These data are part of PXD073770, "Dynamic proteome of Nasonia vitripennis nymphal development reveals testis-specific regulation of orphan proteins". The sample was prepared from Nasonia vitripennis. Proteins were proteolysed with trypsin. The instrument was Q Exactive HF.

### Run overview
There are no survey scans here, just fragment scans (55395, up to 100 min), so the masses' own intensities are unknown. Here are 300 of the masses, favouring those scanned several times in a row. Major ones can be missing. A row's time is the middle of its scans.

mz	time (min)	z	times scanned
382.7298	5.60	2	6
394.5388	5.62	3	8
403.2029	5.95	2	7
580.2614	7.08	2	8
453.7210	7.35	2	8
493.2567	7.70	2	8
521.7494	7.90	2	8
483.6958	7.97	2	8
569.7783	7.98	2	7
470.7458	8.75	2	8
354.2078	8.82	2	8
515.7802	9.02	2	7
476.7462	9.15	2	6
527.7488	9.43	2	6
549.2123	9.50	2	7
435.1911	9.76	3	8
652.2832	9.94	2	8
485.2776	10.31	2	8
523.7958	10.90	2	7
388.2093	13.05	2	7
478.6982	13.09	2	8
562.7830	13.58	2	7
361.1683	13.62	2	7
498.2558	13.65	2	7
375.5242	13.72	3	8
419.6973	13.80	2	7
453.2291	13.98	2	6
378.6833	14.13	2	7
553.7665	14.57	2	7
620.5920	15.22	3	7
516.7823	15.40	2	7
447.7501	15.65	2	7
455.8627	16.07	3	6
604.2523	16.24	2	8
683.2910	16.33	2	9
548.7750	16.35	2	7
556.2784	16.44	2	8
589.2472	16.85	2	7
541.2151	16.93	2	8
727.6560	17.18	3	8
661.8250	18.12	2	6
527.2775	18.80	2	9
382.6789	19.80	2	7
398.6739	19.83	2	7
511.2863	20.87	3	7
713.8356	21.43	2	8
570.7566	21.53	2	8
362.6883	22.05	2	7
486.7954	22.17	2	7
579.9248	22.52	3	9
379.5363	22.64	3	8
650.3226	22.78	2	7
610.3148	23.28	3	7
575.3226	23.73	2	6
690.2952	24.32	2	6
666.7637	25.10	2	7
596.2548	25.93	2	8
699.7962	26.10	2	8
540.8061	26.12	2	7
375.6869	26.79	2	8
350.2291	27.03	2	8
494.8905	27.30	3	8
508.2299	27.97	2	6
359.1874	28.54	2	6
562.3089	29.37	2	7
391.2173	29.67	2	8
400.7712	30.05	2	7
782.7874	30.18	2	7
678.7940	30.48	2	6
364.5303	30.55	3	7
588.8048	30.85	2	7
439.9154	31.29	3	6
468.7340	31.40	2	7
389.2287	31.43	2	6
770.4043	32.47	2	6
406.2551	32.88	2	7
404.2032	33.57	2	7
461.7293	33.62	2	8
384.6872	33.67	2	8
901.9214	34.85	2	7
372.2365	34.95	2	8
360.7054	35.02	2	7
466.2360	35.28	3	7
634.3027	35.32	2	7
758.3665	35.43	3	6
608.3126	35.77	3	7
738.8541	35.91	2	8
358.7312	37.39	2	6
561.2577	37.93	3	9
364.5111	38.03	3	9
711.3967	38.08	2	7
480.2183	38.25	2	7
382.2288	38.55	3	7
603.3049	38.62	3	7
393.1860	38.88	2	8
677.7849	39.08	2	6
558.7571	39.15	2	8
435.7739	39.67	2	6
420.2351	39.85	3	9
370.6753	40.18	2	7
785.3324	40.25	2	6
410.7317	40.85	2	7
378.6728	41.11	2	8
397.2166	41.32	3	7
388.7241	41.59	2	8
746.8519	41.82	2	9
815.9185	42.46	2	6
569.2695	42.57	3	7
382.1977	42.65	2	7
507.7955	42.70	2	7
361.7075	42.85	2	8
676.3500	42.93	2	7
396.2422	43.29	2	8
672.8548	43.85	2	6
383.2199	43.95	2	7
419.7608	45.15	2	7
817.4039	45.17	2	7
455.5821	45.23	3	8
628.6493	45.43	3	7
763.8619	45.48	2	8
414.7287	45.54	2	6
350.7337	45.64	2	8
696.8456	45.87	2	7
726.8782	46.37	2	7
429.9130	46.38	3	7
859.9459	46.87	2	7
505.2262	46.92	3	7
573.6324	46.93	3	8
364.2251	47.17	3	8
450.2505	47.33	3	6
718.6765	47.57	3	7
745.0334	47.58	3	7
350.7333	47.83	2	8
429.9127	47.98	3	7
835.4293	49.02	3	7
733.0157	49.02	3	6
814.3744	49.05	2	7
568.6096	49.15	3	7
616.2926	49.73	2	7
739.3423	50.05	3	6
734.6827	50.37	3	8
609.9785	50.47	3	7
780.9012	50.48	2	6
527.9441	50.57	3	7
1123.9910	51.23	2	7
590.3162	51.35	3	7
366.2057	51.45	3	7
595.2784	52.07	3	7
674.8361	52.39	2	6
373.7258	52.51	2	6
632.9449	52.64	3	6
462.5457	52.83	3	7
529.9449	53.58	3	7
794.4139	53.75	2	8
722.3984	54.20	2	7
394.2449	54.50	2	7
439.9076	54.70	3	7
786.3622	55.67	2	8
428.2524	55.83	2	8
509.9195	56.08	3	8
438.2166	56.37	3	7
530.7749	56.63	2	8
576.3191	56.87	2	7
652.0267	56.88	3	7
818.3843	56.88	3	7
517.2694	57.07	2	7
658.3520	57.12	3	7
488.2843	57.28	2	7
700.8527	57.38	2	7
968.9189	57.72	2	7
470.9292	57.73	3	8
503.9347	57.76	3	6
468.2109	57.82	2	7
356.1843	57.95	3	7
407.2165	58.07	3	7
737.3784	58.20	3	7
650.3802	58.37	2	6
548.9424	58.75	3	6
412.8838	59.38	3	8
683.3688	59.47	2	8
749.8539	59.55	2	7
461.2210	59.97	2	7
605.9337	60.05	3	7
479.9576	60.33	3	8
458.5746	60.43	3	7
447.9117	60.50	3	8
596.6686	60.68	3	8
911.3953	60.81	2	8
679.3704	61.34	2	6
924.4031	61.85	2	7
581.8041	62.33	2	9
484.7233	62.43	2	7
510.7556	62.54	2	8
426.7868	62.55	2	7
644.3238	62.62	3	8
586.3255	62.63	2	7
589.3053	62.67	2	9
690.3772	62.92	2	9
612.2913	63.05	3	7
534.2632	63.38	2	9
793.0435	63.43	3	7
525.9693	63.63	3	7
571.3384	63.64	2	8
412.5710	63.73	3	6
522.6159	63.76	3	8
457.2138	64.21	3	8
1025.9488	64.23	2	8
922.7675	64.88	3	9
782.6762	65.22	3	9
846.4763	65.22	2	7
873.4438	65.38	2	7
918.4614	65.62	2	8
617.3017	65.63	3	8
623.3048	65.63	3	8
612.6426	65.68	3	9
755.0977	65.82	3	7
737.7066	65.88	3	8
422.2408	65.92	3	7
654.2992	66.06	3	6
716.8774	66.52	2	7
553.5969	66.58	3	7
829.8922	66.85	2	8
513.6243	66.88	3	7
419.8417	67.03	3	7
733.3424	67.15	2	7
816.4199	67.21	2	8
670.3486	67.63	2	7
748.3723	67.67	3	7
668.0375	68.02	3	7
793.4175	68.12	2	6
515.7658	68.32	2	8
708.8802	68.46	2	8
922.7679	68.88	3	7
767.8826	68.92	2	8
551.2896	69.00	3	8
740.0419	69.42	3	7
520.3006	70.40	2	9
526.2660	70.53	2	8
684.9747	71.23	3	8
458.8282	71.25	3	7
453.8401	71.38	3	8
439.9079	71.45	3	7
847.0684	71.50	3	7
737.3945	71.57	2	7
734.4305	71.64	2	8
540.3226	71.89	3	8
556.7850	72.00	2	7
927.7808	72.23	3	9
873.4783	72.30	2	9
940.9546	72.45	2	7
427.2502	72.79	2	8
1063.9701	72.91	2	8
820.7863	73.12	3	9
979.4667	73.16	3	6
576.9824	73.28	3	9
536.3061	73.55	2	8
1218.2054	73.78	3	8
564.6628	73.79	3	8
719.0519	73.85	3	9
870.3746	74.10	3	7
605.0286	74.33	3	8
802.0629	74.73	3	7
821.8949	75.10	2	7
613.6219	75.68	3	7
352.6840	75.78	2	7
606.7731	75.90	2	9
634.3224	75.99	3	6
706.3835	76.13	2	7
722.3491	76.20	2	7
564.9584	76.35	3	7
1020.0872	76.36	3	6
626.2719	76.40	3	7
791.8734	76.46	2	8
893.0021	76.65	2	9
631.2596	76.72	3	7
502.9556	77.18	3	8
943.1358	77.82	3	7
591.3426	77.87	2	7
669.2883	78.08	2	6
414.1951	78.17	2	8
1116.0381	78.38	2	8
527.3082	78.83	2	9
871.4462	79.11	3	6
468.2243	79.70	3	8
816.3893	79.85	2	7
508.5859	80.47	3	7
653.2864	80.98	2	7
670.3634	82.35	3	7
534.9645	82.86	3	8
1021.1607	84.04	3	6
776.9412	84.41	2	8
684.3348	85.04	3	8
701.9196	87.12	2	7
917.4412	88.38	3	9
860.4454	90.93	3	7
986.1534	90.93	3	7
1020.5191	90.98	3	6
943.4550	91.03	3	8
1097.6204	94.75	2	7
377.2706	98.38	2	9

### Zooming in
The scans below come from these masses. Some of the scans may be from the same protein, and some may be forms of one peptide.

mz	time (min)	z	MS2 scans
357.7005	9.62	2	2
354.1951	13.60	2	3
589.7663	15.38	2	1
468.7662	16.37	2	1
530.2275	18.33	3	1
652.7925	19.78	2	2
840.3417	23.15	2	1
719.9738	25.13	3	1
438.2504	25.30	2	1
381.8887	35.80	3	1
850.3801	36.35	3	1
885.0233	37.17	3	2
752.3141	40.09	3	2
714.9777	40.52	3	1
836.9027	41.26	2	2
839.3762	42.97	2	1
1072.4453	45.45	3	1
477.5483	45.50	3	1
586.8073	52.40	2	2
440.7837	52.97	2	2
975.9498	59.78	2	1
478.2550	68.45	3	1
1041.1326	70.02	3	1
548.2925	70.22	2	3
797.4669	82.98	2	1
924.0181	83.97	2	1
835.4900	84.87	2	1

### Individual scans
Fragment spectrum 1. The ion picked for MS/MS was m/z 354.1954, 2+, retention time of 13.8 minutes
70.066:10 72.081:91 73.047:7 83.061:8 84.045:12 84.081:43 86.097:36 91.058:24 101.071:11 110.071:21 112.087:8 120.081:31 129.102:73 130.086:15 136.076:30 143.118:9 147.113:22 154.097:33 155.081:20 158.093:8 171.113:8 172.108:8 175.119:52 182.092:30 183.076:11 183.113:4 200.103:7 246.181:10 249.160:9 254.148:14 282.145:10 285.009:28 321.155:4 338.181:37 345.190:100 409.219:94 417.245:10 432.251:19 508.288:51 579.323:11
Candidate sequences: unknown

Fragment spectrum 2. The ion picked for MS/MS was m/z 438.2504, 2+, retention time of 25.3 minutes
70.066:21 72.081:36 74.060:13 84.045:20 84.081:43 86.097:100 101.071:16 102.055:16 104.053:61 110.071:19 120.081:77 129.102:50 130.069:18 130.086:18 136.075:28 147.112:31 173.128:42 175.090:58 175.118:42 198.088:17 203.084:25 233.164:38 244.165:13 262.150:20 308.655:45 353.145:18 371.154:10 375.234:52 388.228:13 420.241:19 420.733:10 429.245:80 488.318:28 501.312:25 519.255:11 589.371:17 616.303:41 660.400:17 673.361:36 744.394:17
Candidate sequences:
- QSATILSR (prob. 99%)
From: Lipocalin/cytosolic fatty-acid binding domain-containing protein (100118529, A0A7M7G5Q2)
Ions assigned: {"175.118": "y1", "262.150": "y2", "375.234": "y3", "488.318": "y4", "589.371": "y5", "660.400": "y6", "198.088": "b2-H2O", "371.154": "b4-NH3", "101.071": "a1", "429.245": "precursor-H2O(2+)", "74.060": "T immonium", "84.045": "Q-NH3 immonium", "86.097": "L/I immonium"}
Probably co-isolated: MAGDIVNR, 2+, precursor 438.22. Ions: b2 203.084, y3 388.228, y4 501.312, y6 673.361, y7 744.394

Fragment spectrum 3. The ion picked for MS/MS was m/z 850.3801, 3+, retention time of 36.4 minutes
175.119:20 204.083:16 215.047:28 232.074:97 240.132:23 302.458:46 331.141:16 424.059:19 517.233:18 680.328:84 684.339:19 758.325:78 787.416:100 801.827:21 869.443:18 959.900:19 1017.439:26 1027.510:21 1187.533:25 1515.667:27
Candidate sequences:
- AC[+57.0215]VNAIC[+57.0215]KDPC[+57.0215]AC[+57.0215]GTNAIC[+57.0215]HVR via the M+2 peak (prob. 90%)
From: Dumpy (A0A7M7QVF9)
Ions assigned: {"175.119": "y1", "869.443": "y7", "1027.510": "y9", "1187.533": "y10", "1515.667": "y13", "758.325": "y13(2+)", "959.900": "y16(2+)", "232.074": "b2", "331.141": "b3", "204.083": "a2"}

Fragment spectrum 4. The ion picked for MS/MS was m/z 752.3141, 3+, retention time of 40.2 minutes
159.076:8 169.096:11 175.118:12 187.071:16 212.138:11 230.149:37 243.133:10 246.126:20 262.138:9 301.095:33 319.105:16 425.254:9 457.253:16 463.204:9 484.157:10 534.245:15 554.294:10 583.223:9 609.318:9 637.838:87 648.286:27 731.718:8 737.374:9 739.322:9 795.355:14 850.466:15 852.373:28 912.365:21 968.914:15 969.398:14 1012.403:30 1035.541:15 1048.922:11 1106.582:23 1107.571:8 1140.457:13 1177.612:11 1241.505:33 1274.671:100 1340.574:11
Candidate sequences:
- GTC[+57.0215]IDAC[+57.0215]HVTQC[+57.0215]GFNAQC[+57.0215]R (prob. 99%)
From: Dumpy (A0A7M7QVF9)
Ions assigned: {"175.118": "y1", "463.204": "y3", "534.245": "y4", "648.286": "y5", "795.355": "y6", "852.373": "y7", "1012.403": "y8", "1140.457": "y9", "1241.505": "y10", "1340.574": "y11", "739.322": "y12(2+)", "912.365": "y15(2+)", "968.914": "y16(2+)", "1048.922": "y17(2+)", "159.076": "b2", "319.105": "b3", "301.095": "b3-H2O", "484.157": "internal-DAC[+57.0215]H"}
Probably co-isolated: TKPAANALQFTVDK, 2+, precursor 752.41. Ions: b2 230.149, y2 262.138, y5 609.318, y6 737.374, y7 850.466, y9 1035.541, y10 1106.582, y11 1177.612, y12 1274.671

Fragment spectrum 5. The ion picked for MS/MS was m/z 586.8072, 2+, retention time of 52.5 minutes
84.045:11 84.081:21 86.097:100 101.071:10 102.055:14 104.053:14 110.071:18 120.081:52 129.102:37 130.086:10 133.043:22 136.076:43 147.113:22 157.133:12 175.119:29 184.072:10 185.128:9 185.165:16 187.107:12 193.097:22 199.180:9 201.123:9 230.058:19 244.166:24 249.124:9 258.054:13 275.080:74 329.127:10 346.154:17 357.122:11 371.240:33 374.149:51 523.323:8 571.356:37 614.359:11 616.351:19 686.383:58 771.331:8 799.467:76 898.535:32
Candidate sequences:
- C[+57.0215]NVLDTVPVR (prob. 99%)
From: Dumpy (A0A7M7QVF9)
Ions assigned: {"175.119": "y1", "371.240": "y3", "571.356": "y5", "686.383": "y6", "799.467": "y7", "898.535": "y8", "275.080": "b2", "374.149": "b3", "258.054": "b2-NH3", "357.122": "b3-NH3", "133.043": "a1", "346.154": "a3", "201.123": "internal-TV", "86.097": "L/I immonium"}

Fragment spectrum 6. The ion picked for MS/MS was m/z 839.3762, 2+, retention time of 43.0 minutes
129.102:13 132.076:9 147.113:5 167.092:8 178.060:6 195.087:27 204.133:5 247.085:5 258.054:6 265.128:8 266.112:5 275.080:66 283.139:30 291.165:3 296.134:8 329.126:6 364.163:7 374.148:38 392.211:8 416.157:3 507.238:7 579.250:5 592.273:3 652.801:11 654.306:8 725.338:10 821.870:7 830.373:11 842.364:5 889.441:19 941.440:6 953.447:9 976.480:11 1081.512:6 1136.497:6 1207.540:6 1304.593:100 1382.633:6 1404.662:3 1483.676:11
Candidate sequences:
- NC[+57.0215]VPAC[+57.0215]SPSLEVC[+57.0215]GK (prob. 99%)
From: Dumpy (A0A7M7QVF9)
Ions assigned: {"147.113": "y1", "204.133": "y2", "364.163": "y3", "592.273": "y5", "889.441": "y8", "976.480": "y9", "1136.497": "y10", "1207.540": "y11", "1304.593": "y12", "652.801": "y12(2+)", "275.080": "b2", "374.148": "b3", "129.102": "y1-H2O", "258.054": "b2-NH3", "247.085": "a2", "830.373": "precursor-H2O(2+)", "329.126": "internal-PAC[+57.0215]", "416.157": "internal-PAC[+57.0215]S"}

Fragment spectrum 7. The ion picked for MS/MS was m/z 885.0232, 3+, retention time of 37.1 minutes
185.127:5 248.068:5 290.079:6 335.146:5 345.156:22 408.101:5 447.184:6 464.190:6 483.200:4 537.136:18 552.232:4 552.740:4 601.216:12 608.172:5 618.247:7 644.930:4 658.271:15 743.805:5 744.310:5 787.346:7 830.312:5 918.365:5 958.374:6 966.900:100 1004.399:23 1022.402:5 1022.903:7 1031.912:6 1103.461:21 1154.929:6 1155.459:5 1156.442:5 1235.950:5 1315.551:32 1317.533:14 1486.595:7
Candidate sequences:
- AIC[+57.0215]SC[+57.0215]EPGYEGNPDVGC[+57.0215]HSVEC[+57.0215]R (prob. 99%)
From: Dumpy (A0A7M7QVF9)
Ions assigned: {"335.146": "y2", "464.190": "y3", "787.346": "y6", "1004.399": "y8", "1103.461": "y9", "552.232": "y9(2+)", "1315.551": "y11", "658.271": "y11(2+)", "1486.595": "y13", "743.805": "y13(2+)", "918.365": "y16(2+)", "966.900": "y17(2+)", "1154.929": "y20(2+)", "185.127": "b2", "345.156": "b3", "958.374": "y17-NH3(2+)", "1022.402": "y18-H2O(2+)", "1022.903": "y18-NH3(2+)", "248.068": "internal-C[+57.0215]S", "290.079": "internal-C[+57.0215]E", "447.184": "internal-EPGY", "537.136": "internal-C[+57.0215]SC[+57.0215]E", "618.247": "internal-PGYEGN", "744.310": "y13(2+) M+1"}

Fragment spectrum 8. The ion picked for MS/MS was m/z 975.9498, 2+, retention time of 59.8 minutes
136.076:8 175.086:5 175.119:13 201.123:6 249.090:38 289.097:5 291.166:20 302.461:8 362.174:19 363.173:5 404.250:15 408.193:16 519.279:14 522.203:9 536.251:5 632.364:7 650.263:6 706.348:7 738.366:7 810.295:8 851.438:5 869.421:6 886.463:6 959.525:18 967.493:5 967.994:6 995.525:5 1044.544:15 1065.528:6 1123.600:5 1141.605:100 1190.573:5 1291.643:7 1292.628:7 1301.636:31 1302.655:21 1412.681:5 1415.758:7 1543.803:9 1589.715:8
Candidate sequences:
- TM[+15.9949]IC[+57.0215]QC[+57.0215]PPDTVIDISGK (prob. 99%)
From: Dumpy (A0A7M7QVF9)
Ions assigned: {"291.166": "y3", "404.250": "y4", "519.279": "y5", "632.364": "y6", "1044.544": "y10", "1141.605": "y11", "1301.636": "y12", "1589.715": "y14", "249.090": "b2", "362.174": "b3", "522.203": "b4", "650.263": "b5", "810.295": "b6", "1123.600": "y11-H2O", "1412.681": "y13-NH3", "706.348": "y13-H2O(2+)", "201.123": "internal-TV", "289.097": "internal-C[+57.0215]Q"}

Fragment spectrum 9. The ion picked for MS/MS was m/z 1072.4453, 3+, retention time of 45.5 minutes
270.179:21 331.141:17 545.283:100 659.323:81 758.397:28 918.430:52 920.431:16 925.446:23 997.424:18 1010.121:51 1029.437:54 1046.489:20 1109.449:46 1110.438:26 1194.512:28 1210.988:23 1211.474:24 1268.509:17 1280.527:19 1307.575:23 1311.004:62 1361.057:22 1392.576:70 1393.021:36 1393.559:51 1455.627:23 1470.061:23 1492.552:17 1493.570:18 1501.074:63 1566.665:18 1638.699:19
Candidate sequences:
- VIGC[+57.0215]YSNSDC[+57.0215]PGEHAC[+57.0215]VNM[+15.9949]QC[+57.0215]VNPC[+57.0215]LR via the M+2 peak (prob. 99%)
From: Dumpy (A0A7M7QVF9)
Ions assigned: {"545.283": "y4", "659.323": "y5", "758.397": "y6", "918.430": "y7", "1046.489": "y8", "1307.575": "y10", "1566.665": "y12", "1029.437": "y17(2+)", "1109.449": "y18(2+)", "1311.004": "y22(2+)", "1392.576": "y23(2+)", "1501.074": "y25(2+)", "270.179": "b3", "1492.552": "y25-NH3(2+)", "331.141": "internal-IGC[+57.0215]"}

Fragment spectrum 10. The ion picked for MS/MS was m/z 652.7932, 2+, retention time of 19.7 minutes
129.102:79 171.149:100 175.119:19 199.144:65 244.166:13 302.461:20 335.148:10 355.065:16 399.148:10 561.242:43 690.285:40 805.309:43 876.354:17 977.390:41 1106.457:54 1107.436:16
Candidate sequences:
- VVETADEPEC[+57.0215]R (prob. 99%)
From: Dumpy (A0A7M7QVF9)
Ions assigned: {"175.119": "y1", "335.148": "y2", "561.242": "y4", "690.285": "y5", "805.309": "y6", "876.354": "y7", "977.390": "y8", "1106.457": "y9", "199.144": "b2", "171.149": "a2"}

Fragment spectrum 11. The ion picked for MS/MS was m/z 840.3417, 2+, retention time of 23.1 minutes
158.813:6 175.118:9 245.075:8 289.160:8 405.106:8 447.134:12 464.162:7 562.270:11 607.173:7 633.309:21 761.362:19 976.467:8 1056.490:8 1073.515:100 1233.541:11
Candidate sequences:
- SDDEC[+57.0215]PSQQAC[+57.0215]INR (prob. 99%)
From: Dumpy (A0A7M7QVF9)
Ions assigned: {"175.118": "y1", "289.160": "y2", "562.270": "y4", "633.309": "y5", "761.362": "y6", "976.467": "y8", "1073.515": "y9", "1233.541": "y10", "447.134": "b4", "607.173": "b5", "1056.490": "y9-NH3", "245.075": "internal-DE", "405.106": "internal-DEC[+57.0215]"}

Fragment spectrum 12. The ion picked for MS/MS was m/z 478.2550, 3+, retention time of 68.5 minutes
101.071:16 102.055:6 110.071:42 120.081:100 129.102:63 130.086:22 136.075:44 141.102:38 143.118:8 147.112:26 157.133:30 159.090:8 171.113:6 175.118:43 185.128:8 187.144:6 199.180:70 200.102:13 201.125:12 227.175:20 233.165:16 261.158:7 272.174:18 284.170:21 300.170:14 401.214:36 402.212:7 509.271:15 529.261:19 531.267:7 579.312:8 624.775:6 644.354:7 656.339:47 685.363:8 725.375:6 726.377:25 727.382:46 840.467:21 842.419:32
Candidate sequences: no reliable match

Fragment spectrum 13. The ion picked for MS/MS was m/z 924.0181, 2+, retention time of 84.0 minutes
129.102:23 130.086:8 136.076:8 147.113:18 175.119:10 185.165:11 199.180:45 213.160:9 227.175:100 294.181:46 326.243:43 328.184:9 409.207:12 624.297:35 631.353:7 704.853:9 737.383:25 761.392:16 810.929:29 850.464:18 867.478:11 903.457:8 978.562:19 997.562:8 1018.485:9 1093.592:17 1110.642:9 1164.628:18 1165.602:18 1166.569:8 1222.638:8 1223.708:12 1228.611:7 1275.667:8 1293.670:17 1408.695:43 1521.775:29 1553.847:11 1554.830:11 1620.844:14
Candidate sequences:
- ILVLDEADKLLSQDFK (prob. 90%)
From: RNA helicase (100119050, A0A7M7TBZ7)
Ions assigned: {"147.113": "y1", "294.181": "y2", "409.207": "y3", "624.297": "y5", "737.383": "y6", "850.464": "y7", "978.562": "y8", "1093.592": "y9", "1164.628": "y10", "1293.670": "y11", "1408.695": "y12", "704.853": "y12(2+)", "1521.775": "y13", "761.392": "y13(2+)", "1620.844": "y14", "810.929": "y14(2+)", "867.478": "y15(2+)", "227.175": "b2", "326.243": "b3", "997.562": "b9", "1110.642": "b10", "1553.847": "b14", "129.102": "y1-H2O", "130.086": "y1-NH3", "1275.667": "y11-H2O", "199.180": "a2", "185.165": "internal-LV-CO", "213.160": "internal-LV", "328.184": "internal-VLD"}

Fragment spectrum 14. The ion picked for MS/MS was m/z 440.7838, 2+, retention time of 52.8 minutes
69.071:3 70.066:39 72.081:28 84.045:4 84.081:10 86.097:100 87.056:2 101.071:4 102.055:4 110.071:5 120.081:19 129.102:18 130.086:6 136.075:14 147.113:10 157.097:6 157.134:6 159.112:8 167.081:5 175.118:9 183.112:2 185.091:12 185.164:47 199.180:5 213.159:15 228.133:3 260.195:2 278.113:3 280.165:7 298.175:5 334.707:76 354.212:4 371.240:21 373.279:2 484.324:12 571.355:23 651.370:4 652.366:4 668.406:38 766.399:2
Candidate sequences:
- VLPSLPVR (prob. 99%)
From: Dumpy (A0A7M7QVF9)
Ions assigned: {"175.118": "y1", "371.240": "y3", "484.324": "y4", "571.355": "y5", "668.406": "y6", "334.707": "y6(2+)", "213.159": "b2", "354.212": "y3-NH3", "185.164": "a2", "157.097": "internal-PS-CO", "167.081": "internal-PS-H2O", "185.091": "internal-PS", "280.165": "internal-LPS-H2O", "298.175": "internal-LPS", "70.066": "P immonium", "72.081": "V immonium", "86.097": "L/I immonium"}

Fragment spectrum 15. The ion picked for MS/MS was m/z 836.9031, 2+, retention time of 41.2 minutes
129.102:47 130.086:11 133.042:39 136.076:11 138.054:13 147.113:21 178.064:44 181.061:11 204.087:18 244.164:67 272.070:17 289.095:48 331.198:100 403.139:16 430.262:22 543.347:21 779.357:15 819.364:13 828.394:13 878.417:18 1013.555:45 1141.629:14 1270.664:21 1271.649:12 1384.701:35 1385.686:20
Candidate sequences:
- C[+57.0215]QNEQNNLEIVSPK (prob. 99%)
From: BTB domain-containing protein (A0A7M7GE63)
Ions assigned: {"147.113": "y1", "244.164": "y2", "331.198": "y3", "430.262": "y4", "543.347": "y5", "1013.555": "y9", "1141.629": "y10", "1270.664": "y11", "1384.701": "y12", "289.095": "b2", "403.139": "b3", "129.102": "y1-H2O", "130.086": "y1-NH3", "272.070": "b2-NH3", "133.042": "a1", "828.394": "precursor-NH3(2+)"}

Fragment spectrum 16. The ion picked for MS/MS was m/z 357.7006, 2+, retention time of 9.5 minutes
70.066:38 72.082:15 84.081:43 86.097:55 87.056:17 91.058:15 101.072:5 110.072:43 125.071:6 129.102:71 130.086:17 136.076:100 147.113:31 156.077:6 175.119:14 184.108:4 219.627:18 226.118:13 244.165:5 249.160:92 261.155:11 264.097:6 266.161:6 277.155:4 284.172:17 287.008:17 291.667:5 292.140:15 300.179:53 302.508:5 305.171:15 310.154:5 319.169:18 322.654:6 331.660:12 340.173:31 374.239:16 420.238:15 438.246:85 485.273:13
Candidate sequences: none found

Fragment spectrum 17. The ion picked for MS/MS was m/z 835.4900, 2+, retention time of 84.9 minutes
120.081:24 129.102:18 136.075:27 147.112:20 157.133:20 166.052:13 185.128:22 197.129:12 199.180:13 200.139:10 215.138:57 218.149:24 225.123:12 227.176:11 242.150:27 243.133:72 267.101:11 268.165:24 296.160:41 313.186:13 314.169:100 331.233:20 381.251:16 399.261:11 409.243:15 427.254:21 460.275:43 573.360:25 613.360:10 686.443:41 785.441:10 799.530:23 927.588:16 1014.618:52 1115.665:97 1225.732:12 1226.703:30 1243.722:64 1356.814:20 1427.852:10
Candidate sequences:
- ELALQTSQILIELAK (prob. 99%)
From: RNA helicase (100119050, A0A7M7TBZ7)
Ions assigned: {"147.112": "y1", "218.149": "y2", "331.233": "y3", "460.275": "y4", "573.360": "y5", "686.443": "y6", "799.530": "y7", "927.588": "y8", "1014.618": "y9", "1115.665": "y10", "1243.722": "y11", "1356.814": "y12", "1427.852": "y13", "243.133": "b2", "314.169": "b3", "427.254": "b4", "129.102": "y1-H2O", "200.139": "y2-H2O", "1226.703": "y11-NH3", "613.360": "y11-H2O(2+)", "225.123": "b2-H2O", "296.160": "b3-H2O", "409.243": "b4-H2O", "215.138": "a2", "399.261": "a4", "157.133": "internal-LA-CO", "185.128": "internal-LA", "199.180": "internal-IL-CO", "227.176": "internal-IL", "242.150": "internal-LQ", "313.186": "internal-ALQ"}

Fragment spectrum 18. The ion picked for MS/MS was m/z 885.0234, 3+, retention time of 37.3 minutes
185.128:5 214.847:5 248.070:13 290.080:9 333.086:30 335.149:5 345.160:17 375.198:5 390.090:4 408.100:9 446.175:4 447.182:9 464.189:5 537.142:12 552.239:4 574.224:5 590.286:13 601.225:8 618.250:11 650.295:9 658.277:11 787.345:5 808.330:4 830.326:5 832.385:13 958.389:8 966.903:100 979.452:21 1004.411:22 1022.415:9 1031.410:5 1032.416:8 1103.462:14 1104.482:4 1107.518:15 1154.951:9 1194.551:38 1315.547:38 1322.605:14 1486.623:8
The same precursor as scan 7 and at about the same time. The peaks in common include that scan's y8, y9, y9(2+), y11, y11(2+), y13, y17(2+) and y20(2+).
Candidate sequences:
- AIC[+57.0215]SC[+57.0215]EPGYEGNPDVGC[+57.0215]HSVEC[+57.0215]R (prob. 99%)
From: Dumpy (A0A7M7QVF9)
Ions assigned: {"335.149": "y2", "464.189": "y3", "650.295": "y5", "787.345": "y6", "1004.411": "y8", "1103.462": "y9", "552.239": "y9(2+)", "1315.547": "y11", "658.277": "y11(2+)", "1486.623": "y13", "808.330": "y14(2+)", "966.903": "y17(2+)", "1031.410": "y18(2+)", "1154.951": "y20(2+)", "185.128": "b2", "345.160": "b3", "446.175": "y3-H2O", "958.389": "y17-NH3(2+)", "1022.415": "y18-H2O(2+)", "248.070": "internal-C[+57.0215]S", "290.080": "internal-C[+57.0215]E", "390.090": "internal-C[+57.0215]SC[+57.0215]-H2O", "408.100": "internal-C[+57.0215]SC[+57.0215]", "537.142": "internal-C[+57.0215]SC[+57.0215]E", "618.250": "internal-PGYEGN"}
Probably co-isolated: C[+57.0215]GDLQSQFNQSQAER, 2+, precursor 884.39. Ions: b3 333.086, y3 375.198, b5 574.224, y5 590.286, y7 832.385, y8 979.452, y9 1107.518, y10 1194.551, y11 1322.605

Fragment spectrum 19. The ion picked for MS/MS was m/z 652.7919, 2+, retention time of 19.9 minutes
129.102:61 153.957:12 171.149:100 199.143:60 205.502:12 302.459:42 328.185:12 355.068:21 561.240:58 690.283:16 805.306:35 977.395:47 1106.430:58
Same precursor as scan 10 and at about the same time. The peaks in common include that scan's b2, y4, y5, y6 and y8.
Candidate sequences:
- VVETADEPEC[+57.0215]R (prob. 99%)
From: Dumpy (A0A7M7QVF9)
Ions assigned: {"561.240": "y4", "690.283": "y5", "805.306": "y6", "977.395": "y8", "1106.430": "y9", "199.143": "b2", "328.185": "b3", "171.149": "a2"}

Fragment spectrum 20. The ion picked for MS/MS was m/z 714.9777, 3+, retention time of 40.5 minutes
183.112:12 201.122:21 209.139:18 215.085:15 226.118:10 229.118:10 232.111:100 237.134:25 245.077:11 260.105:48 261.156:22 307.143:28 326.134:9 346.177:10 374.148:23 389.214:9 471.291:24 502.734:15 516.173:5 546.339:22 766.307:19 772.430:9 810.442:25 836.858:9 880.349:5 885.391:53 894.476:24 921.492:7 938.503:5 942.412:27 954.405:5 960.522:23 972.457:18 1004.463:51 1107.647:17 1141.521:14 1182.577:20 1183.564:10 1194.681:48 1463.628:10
Candidate sequences: not identified

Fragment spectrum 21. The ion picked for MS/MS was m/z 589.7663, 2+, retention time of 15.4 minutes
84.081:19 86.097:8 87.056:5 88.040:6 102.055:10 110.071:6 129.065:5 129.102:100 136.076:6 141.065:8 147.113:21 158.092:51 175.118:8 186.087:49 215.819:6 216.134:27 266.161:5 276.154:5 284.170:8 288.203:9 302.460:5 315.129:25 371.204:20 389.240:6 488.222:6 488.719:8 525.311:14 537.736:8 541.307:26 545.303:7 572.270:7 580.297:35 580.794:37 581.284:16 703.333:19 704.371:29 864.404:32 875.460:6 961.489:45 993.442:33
Candidate sequences:
- NAEC[+57.0215]YGISHK (prob. 99%)
From: Dumpy (A0A7M7QVF9)
Ions assigned: {"147.113": "y1", "284.170": "y2", "371.204": "y3", "541.307": "y5", "704.371": "y6", "864.404": "y7", "993.442": "y8", "186.087": "b2", "315.129": "b3", "129.102": "y1-H2O", "266.161": "y2-H2O", "488.222": "y8-H2O(2+)", "87.056": "a1", "158.092": "a2", "84.081": "K-NH3 immonium", "86.097": "L/I immonium", "102.055": "E immonium", "110.071": "H immonium", "136.076": "Y immonium"}

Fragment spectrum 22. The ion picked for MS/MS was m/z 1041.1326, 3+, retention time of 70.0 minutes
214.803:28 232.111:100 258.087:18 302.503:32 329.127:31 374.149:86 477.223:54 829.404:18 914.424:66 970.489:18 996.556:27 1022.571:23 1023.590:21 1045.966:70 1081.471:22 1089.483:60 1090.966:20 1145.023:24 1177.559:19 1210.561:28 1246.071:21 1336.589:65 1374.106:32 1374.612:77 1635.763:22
Candidate sequences:
- C[+57.0215]VNPC[+57.0215]AIQSPC[+57.0215]AQNAIC[+57.0215]YVSNHVAAC[+57.0215]R via the M+1 peak (prob. 45%)
- C[+57.0215]VNPC[+57.0215]AIQ[+0.9840]SPC[+57.0215]AQNAIC[+57.0215]YVSNHVAAC[+57.0215]R (prob. 15%)
- something unlisted (prob. 40%)
Deamidation and a 13C precursor both add about 1 Da.
From: Dumpy (A0A7M7QVF9), if the peptide is right
Ions assigned, taking the likeliest candidate: {"477.223": "y4", "914.424": "y8", "1336.589": "y11", "1045.966": "y18(2+)", "1089.483": "y19(2+)", "1374.106": "y24(2+)", "374.149": "b3", "232.111": "a2", "329.127": "internal-PC[+57.0215]A", "1374.612": "y24(2+) M+1"}

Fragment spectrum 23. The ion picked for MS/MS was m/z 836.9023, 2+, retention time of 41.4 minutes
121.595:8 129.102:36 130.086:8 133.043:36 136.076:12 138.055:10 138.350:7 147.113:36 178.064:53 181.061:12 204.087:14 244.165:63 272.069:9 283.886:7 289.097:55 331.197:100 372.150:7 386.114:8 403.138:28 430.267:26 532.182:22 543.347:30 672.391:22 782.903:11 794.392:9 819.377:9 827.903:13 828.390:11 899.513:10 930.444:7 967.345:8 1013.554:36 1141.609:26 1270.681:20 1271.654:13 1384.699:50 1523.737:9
The same precursor as scan 15 and at about the same time. The peaks in common include that scan's y2, y3, y4, y5, y9, y10, y11 and y12.
Candidate sequences:
- C[+57.0215]QNEQNNLEIVSPK (prob. 99%)
From: BTB domain-containing protein (A0A7M7GE63)
Ions assigned: {"147.113": "y1", "244.165": "y2", "331.197": "y3", "430.267": "y4", "543.347": "y5", "672.391": "y6", "899.513": "y8", "1013.554": "y9", "1141.609": "y10", "1270.681": "y11", "1384.699": "y12", "289.097": "b2", "403.138": "b3", "532.182": "b4", "129.102": "y1-H2O", "130.086": "y1-NH3", "272.069": "b2-NH3", "386.114": "b3-NH3", "133.043": "a1", "827.903": "precursor-H2O(2+)", "828.390": "precursor-NH3(2+)", "372.150": "internal-QNE"}

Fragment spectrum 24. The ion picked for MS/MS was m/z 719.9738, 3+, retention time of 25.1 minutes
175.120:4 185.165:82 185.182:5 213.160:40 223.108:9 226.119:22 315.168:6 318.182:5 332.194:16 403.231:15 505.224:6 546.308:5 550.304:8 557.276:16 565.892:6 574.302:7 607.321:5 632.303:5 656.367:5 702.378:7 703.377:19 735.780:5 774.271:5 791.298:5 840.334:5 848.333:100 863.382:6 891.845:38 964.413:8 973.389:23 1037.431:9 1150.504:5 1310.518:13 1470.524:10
Candidate sequences:
- IVYSPQC[+57.0215]SADDEC[+57.0215]KDNEK (prob. 90%)
From: Dumpy (A0A7M7QVF9)
Ions assigned: {"505.224": "y4", "1037.431": "y8", "1310.518": "y11", "1470.524": "y12", "735.780": "y12(2+)", "848.333": "y14(2+)", "891.845": "y15(2+)", "973.389": "y16(2+)", "213.160": "b2", "791.298": "y13-NH3(2+)", "185.165": "a2", "226.119": "internal-PQ"}

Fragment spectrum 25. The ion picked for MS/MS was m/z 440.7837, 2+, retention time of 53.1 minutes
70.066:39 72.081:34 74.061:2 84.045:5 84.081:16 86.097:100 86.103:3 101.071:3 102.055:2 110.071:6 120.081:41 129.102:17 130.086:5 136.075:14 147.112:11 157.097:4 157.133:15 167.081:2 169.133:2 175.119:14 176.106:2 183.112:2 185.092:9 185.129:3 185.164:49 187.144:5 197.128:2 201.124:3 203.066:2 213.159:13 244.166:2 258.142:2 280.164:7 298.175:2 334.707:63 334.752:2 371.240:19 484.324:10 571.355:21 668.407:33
Same precursor as scan 14 and at about the same time. The peaks in common include scan 14's b2, y1, y3, y4, y5, y6 and y6(2+).
Candidate sequences:
- VLPSLPVR (prob. 99%)
From: Dumpy (A0A7M7QVF9)
Ions assigned: {"175.119": "y1", "371.240": "y3", "484.324": "y4", "571.355": "y5", "668.407": "y6", "334.707": "y6(2+)", "213.159": "b2", "185.164": "a2", "157.097": "internal-PS-CO", "167.081": "internal-PS-H2O", "169.133": "internal-PV-CO", "183.112": "internal-SL-H2O", "185.092": "internal-PS", "197.128": "internal-PV", "201.124": "internal-SL", "280.164": "internal-LPS-H2O", "298.175": "internal-LPS", "70.066": "P immonium", "72.081": "V immonium", "86.097": "L/I immonium"}

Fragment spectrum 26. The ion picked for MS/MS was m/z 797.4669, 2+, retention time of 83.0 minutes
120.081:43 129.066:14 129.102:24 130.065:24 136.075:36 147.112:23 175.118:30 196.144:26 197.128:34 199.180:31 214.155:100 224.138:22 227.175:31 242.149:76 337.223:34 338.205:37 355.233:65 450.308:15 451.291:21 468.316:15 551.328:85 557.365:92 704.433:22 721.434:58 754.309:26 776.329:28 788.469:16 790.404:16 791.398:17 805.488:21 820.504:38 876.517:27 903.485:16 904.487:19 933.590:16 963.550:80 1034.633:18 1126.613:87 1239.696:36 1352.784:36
Candidate sequences:
- QILLYSATFPLTVK (prob. 99%)
From: RNA helicase (100119050, A0A7M7TBZ7)
Ions assigned: {"147.112": "y1", "557.365": "y5", "704.433": "y6", "805.488": "y7", "876.517": "y8", "963.550": "y9", "1126.613": "y10", "1239.696": "y11", "1352.784": "y12", "242.149": "b2", "355.233": "b3", "468.316": "b4", "129.102": "y1-H2O", "224.138": "b2-H2O", "337.223": "b3-H2O", "338.205": "b3-NH3", "450.308": "b4-H2O", "451.291": "b4-NH3", "214.155": "a2", "199.180": "internal-IL-CO", "227.175": "internal-IL", "120.081": "F immonium", "136.075": "Y immonium"}

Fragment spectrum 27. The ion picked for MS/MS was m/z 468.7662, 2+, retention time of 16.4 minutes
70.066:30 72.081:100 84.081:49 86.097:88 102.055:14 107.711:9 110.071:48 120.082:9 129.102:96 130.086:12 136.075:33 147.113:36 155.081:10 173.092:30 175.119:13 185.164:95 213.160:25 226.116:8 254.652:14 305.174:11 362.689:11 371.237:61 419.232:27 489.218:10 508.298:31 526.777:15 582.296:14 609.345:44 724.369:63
Candidate sequences:
- VLDTHPVR (prob. 99%)
From: Dumpy (A0A7M7QVF9)
Ions assigned: {"175.119": "y1", "371.237": "y3", "508.298": "y4", "254.652": "y4(2+)", "609.345": "y5", "305.174": "y5(2+)", "724.369": "y6", "362.689": "y6(2+)", "419.232": "y7(2+)", "213.160": "b2", "185.164": "a2", "70.066": "P immonium", "72.081": "V immonium", "86.097": "L/I immonium", "110.071": "H immonium"}

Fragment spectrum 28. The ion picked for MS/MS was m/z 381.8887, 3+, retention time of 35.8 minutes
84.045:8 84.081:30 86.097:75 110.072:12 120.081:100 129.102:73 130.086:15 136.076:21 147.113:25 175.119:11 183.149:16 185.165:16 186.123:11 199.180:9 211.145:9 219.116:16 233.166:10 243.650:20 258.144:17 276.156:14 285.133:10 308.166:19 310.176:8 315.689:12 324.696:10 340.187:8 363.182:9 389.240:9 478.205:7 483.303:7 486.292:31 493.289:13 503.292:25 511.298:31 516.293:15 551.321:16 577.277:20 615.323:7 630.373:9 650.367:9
Candidate sequences:
- GVRPTFPIEK (prob. 99%)
From: BTB domain-containing protein (A0A7M7Q2X5)
Ions assigned: {"147.113": "y1", "276.156": "y2", "389.240": "y3", "486.292": "y4", "243.650": "y4(2+)", "511.298": "b5", "130.086": "y1-NH3", "258.144": "y2-H2O", "493.289": "b5-H2O", "129.102": "a2", "483.303": "a5", "183.149": "internal-PI-CO", "211.145": "internal-PI", "340.187": "internal-PIE", "84.045": "E-H2O immonium", "84.081": "K-NH3 immonium", "86.097": "L/I immonium", "120.081": "F immonium"}

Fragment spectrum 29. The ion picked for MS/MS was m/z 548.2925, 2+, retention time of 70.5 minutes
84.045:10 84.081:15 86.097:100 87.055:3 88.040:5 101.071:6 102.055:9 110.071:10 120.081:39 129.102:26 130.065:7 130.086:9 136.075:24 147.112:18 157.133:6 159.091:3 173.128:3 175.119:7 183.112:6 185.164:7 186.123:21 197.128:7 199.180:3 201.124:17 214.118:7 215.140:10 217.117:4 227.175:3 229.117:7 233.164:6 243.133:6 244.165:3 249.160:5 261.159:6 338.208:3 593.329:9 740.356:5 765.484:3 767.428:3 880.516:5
Candidate sequences:
- ELLM[+15.9949]GIFEK (prob. 99%)
From: RNA helicase (100119050, A0A7M7TBZ7)
Ions assigned: {"147.112": "y1", "593.329": "y5", "740.356": "y6", "243.133": "b2", "129.102": "y1-H2O", "130.086": "y1-NH3", "338.208": "b3-H2O", "102.055": "a1", "215.140": "a2", "199.180": "internal-LL-CO", "227.175": "internal-LL", "233.164": "internal-IF-CO", "261.159": "internal-IF", "84.045": "E-H2O immonium", "84.081": "K-NH3 immonium", "86.097": "L/I immonium", "120.081": "F immonium"}

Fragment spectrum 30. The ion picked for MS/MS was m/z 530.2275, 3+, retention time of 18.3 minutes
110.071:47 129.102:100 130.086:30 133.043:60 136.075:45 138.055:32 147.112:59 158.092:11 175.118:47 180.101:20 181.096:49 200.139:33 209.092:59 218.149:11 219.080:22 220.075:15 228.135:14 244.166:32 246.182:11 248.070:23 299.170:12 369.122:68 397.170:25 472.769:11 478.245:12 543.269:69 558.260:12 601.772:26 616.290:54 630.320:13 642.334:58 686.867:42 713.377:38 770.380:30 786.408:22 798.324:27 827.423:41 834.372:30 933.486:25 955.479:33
Candidate sequences:
- EPC[+57.0215]SC[+57.0215]GANAVC[+57.0215]HVK (prob. 99%)
From: Dumpy (A0A7M7QVF9)
Ions assigned: {"147.112": "y1", "246.182": "y2", "543.269": "y4", "642.334": "y5", "713.377": "y6", "827.423": "y7", "955.479": "y9", "478.245": "y9(2+)", "558.260": "y10(2+)", "601.772": "y11(2+)", "129.102": "y1-H2O", "130.086": "y1-NH3", "209.092": "b2-H2O", "369.122": "b3-H2O", "220.075": "internal-C[+57.0215]S-CO", "248.070": "internal-C[+57.0215]S", "110.071": "H immonium", "133.043": "C(cam) immonium"}

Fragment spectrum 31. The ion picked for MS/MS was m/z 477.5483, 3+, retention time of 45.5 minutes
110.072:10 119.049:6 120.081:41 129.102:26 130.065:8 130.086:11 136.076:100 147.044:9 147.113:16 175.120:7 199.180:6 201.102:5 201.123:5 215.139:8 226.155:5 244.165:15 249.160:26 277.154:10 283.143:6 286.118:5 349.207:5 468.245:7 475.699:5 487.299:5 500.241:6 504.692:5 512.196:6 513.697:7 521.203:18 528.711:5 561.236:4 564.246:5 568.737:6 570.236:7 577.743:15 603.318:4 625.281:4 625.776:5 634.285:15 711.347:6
Candidate sequences:
- QWFYGDDEELK via the M+1 peak (prob. 50%)
- YLTIC[+57.0215]ENC[+57.0215]ETK (prob. 15%)
- something unlisted (prob. 35%)
More than one sequence is compatible with the scan.
From: SSD domain-containing protein (A0A7M7J363), if the peptide is right
Ions assigned, taking the likeliest candidate: {"147.113": "y1", "625.281": "b4", "129.102": "y1-H2O", "130.086": "y1-NH3", "120.081": "F immonium", "136.076": "Y immonium"}

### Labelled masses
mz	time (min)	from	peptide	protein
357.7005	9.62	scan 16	unknown	-
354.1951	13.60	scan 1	unknown	-
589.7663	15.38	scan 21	NAEC[+57.0215]YGISHK	Dumpy (A0A7M7QVF9)
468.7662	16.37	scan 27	VLDTHPVR	Dumpy (A0A7M7QVF9)
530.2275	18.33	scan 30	EPC[+57.0215]SC[+57.0215]GANAVC[+57.0215]HVK	Dumpy (A0A7M7QVF9)
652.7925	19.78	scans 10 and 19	VVETADEPEC[+57.0215]R	Dumpy (A0A7M7QVF9)
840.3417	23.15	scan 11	SDDEC[+57.0215]PSQQAC[+57.0215]INR	Dumpy (A0A7M7QVF9)
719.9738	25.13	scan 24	IVYSPQC[+57.0215]SADDEC[+57.0215]KDNEK	Dumpy (A0A7M7QVF9)
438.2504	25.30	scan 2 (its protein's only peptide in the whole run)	QSATILSR	Lipocalin/cytosolic fatty-acid binding domain-containing protein (A0A7M7G5Q2) (rests on one peptide)
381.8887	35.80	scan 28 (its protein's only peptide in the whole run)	GVRPTFPIEK	BTB domain-containing protein (A0A7M7Q2X5) (rests on one peptide)
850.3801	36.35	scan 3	AC[+57.0215]VNAIC[+57.0215]KDPC[+57.0215]AC[+57.0215]GTNAIC[+57.0215]HVR via the M+2 peak	Dumpy (A0A7M7QVF9)
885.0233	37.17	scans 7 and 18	AIC[+57.0215]SC[+57.0215]EPGYEGNPDVGC[+57.0215]HSVEC[+57.0215]R	Dumpy (A0A7M7QVF9)
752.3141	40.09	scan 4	GTC[+57.0215]IDAC[+57.0215]HVTQC[+57.0215]GFNAQC[+57.0215]R	Dumpy (A0A7M7QVF9)
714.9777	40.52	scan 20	unknown	-
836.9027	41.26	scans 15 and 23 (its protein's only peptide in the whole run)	C[+57.0215]QNEQNNLEIVSPK	BTB domain-containing protein (A0A7M7GE63) (rests on one peptide)
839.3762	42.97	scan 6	NC[+57.0215]VPAC[+57.0215]SPSLEVC[+57.0215]GK	Dumpy (A0A7M7QVF9)
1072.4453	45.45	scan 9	VIGC[+57.0215]YSNSDC[+57.0215]PGEHAC[+57.0215]VNM[+15.9949]QC[+57.0215]VNPC[+57.0215]LR via the M+2 peak	Dumpy (A0A7M7QVF9)
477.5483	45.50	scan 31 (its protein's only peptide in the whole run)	QWFYGDDEELK via the M+1 peak (uncertain)	SSD domain-containing protein (A0A7M7J363), if the peptide is right (rests on one peptide)
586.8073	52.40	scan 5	C[+57.0215]NVLDTVPVR	Dumpy (A0A7M7QVF9)
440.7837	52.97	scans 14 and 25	VLPSLPVR	Dumpy (A0A7M7QVF9)
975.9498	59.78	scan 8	TM[+15.9949]IC[+57.0215]QC[+57.0215]PPDTVIDISGK	Dumpy (A0A7M7QVF9)
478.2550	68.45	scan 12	unknown	-
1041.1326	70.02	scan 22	C[+57.0215]VNPC[+57.0215]AIQSPC[+57.0215]AQNAIC[+57.0215]YVSNHVAAC[+57.0215]R via the M+1 peak (only a guess)	Dumpy (A0A7M7QVF9), if the peptide is right
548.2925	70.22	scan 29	ELLM[+15.9949]GIFEK	RNA helicase (A0A7M7TBZ7)
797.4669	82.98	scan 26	QILLYSATFPLTVK	RNA helicase (A0A7M7TBZ7)
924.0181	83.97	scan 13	ILVLDEADKLLSQDFK	RNA helicase (A0A7M7TBZ7)
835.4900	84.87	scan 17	ELALQTSQILIELAK	RNA helicase (A0A7M7TBZ7)

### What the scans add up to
- Scans 3, 4, 5, 6, 7, 8, 9, 10, 11, 14, 18, 19, 21, 24, 25, 27 and 30: 14 peptides of Dumpy (A0A7M7QVF9). These scans cover residues 14847-14863, 14867-14884, 14888-14906, 15187-15197, 15229-15238, 15286-15299, 15303-15325, 15382-15408, 15484-15491, 15531-15552, 15594-15618, 15703-15716 and 15736-15743 of its 16196 residues. Scan 22 may belong here too.
- Scans 13, 17, 26 and 29: 4 peptides of RNA helicase (100119050, A0A7M7TBZ7). These scans cover residues 65-73, 134-148, 200-215 and 230-243 of its 445 residues.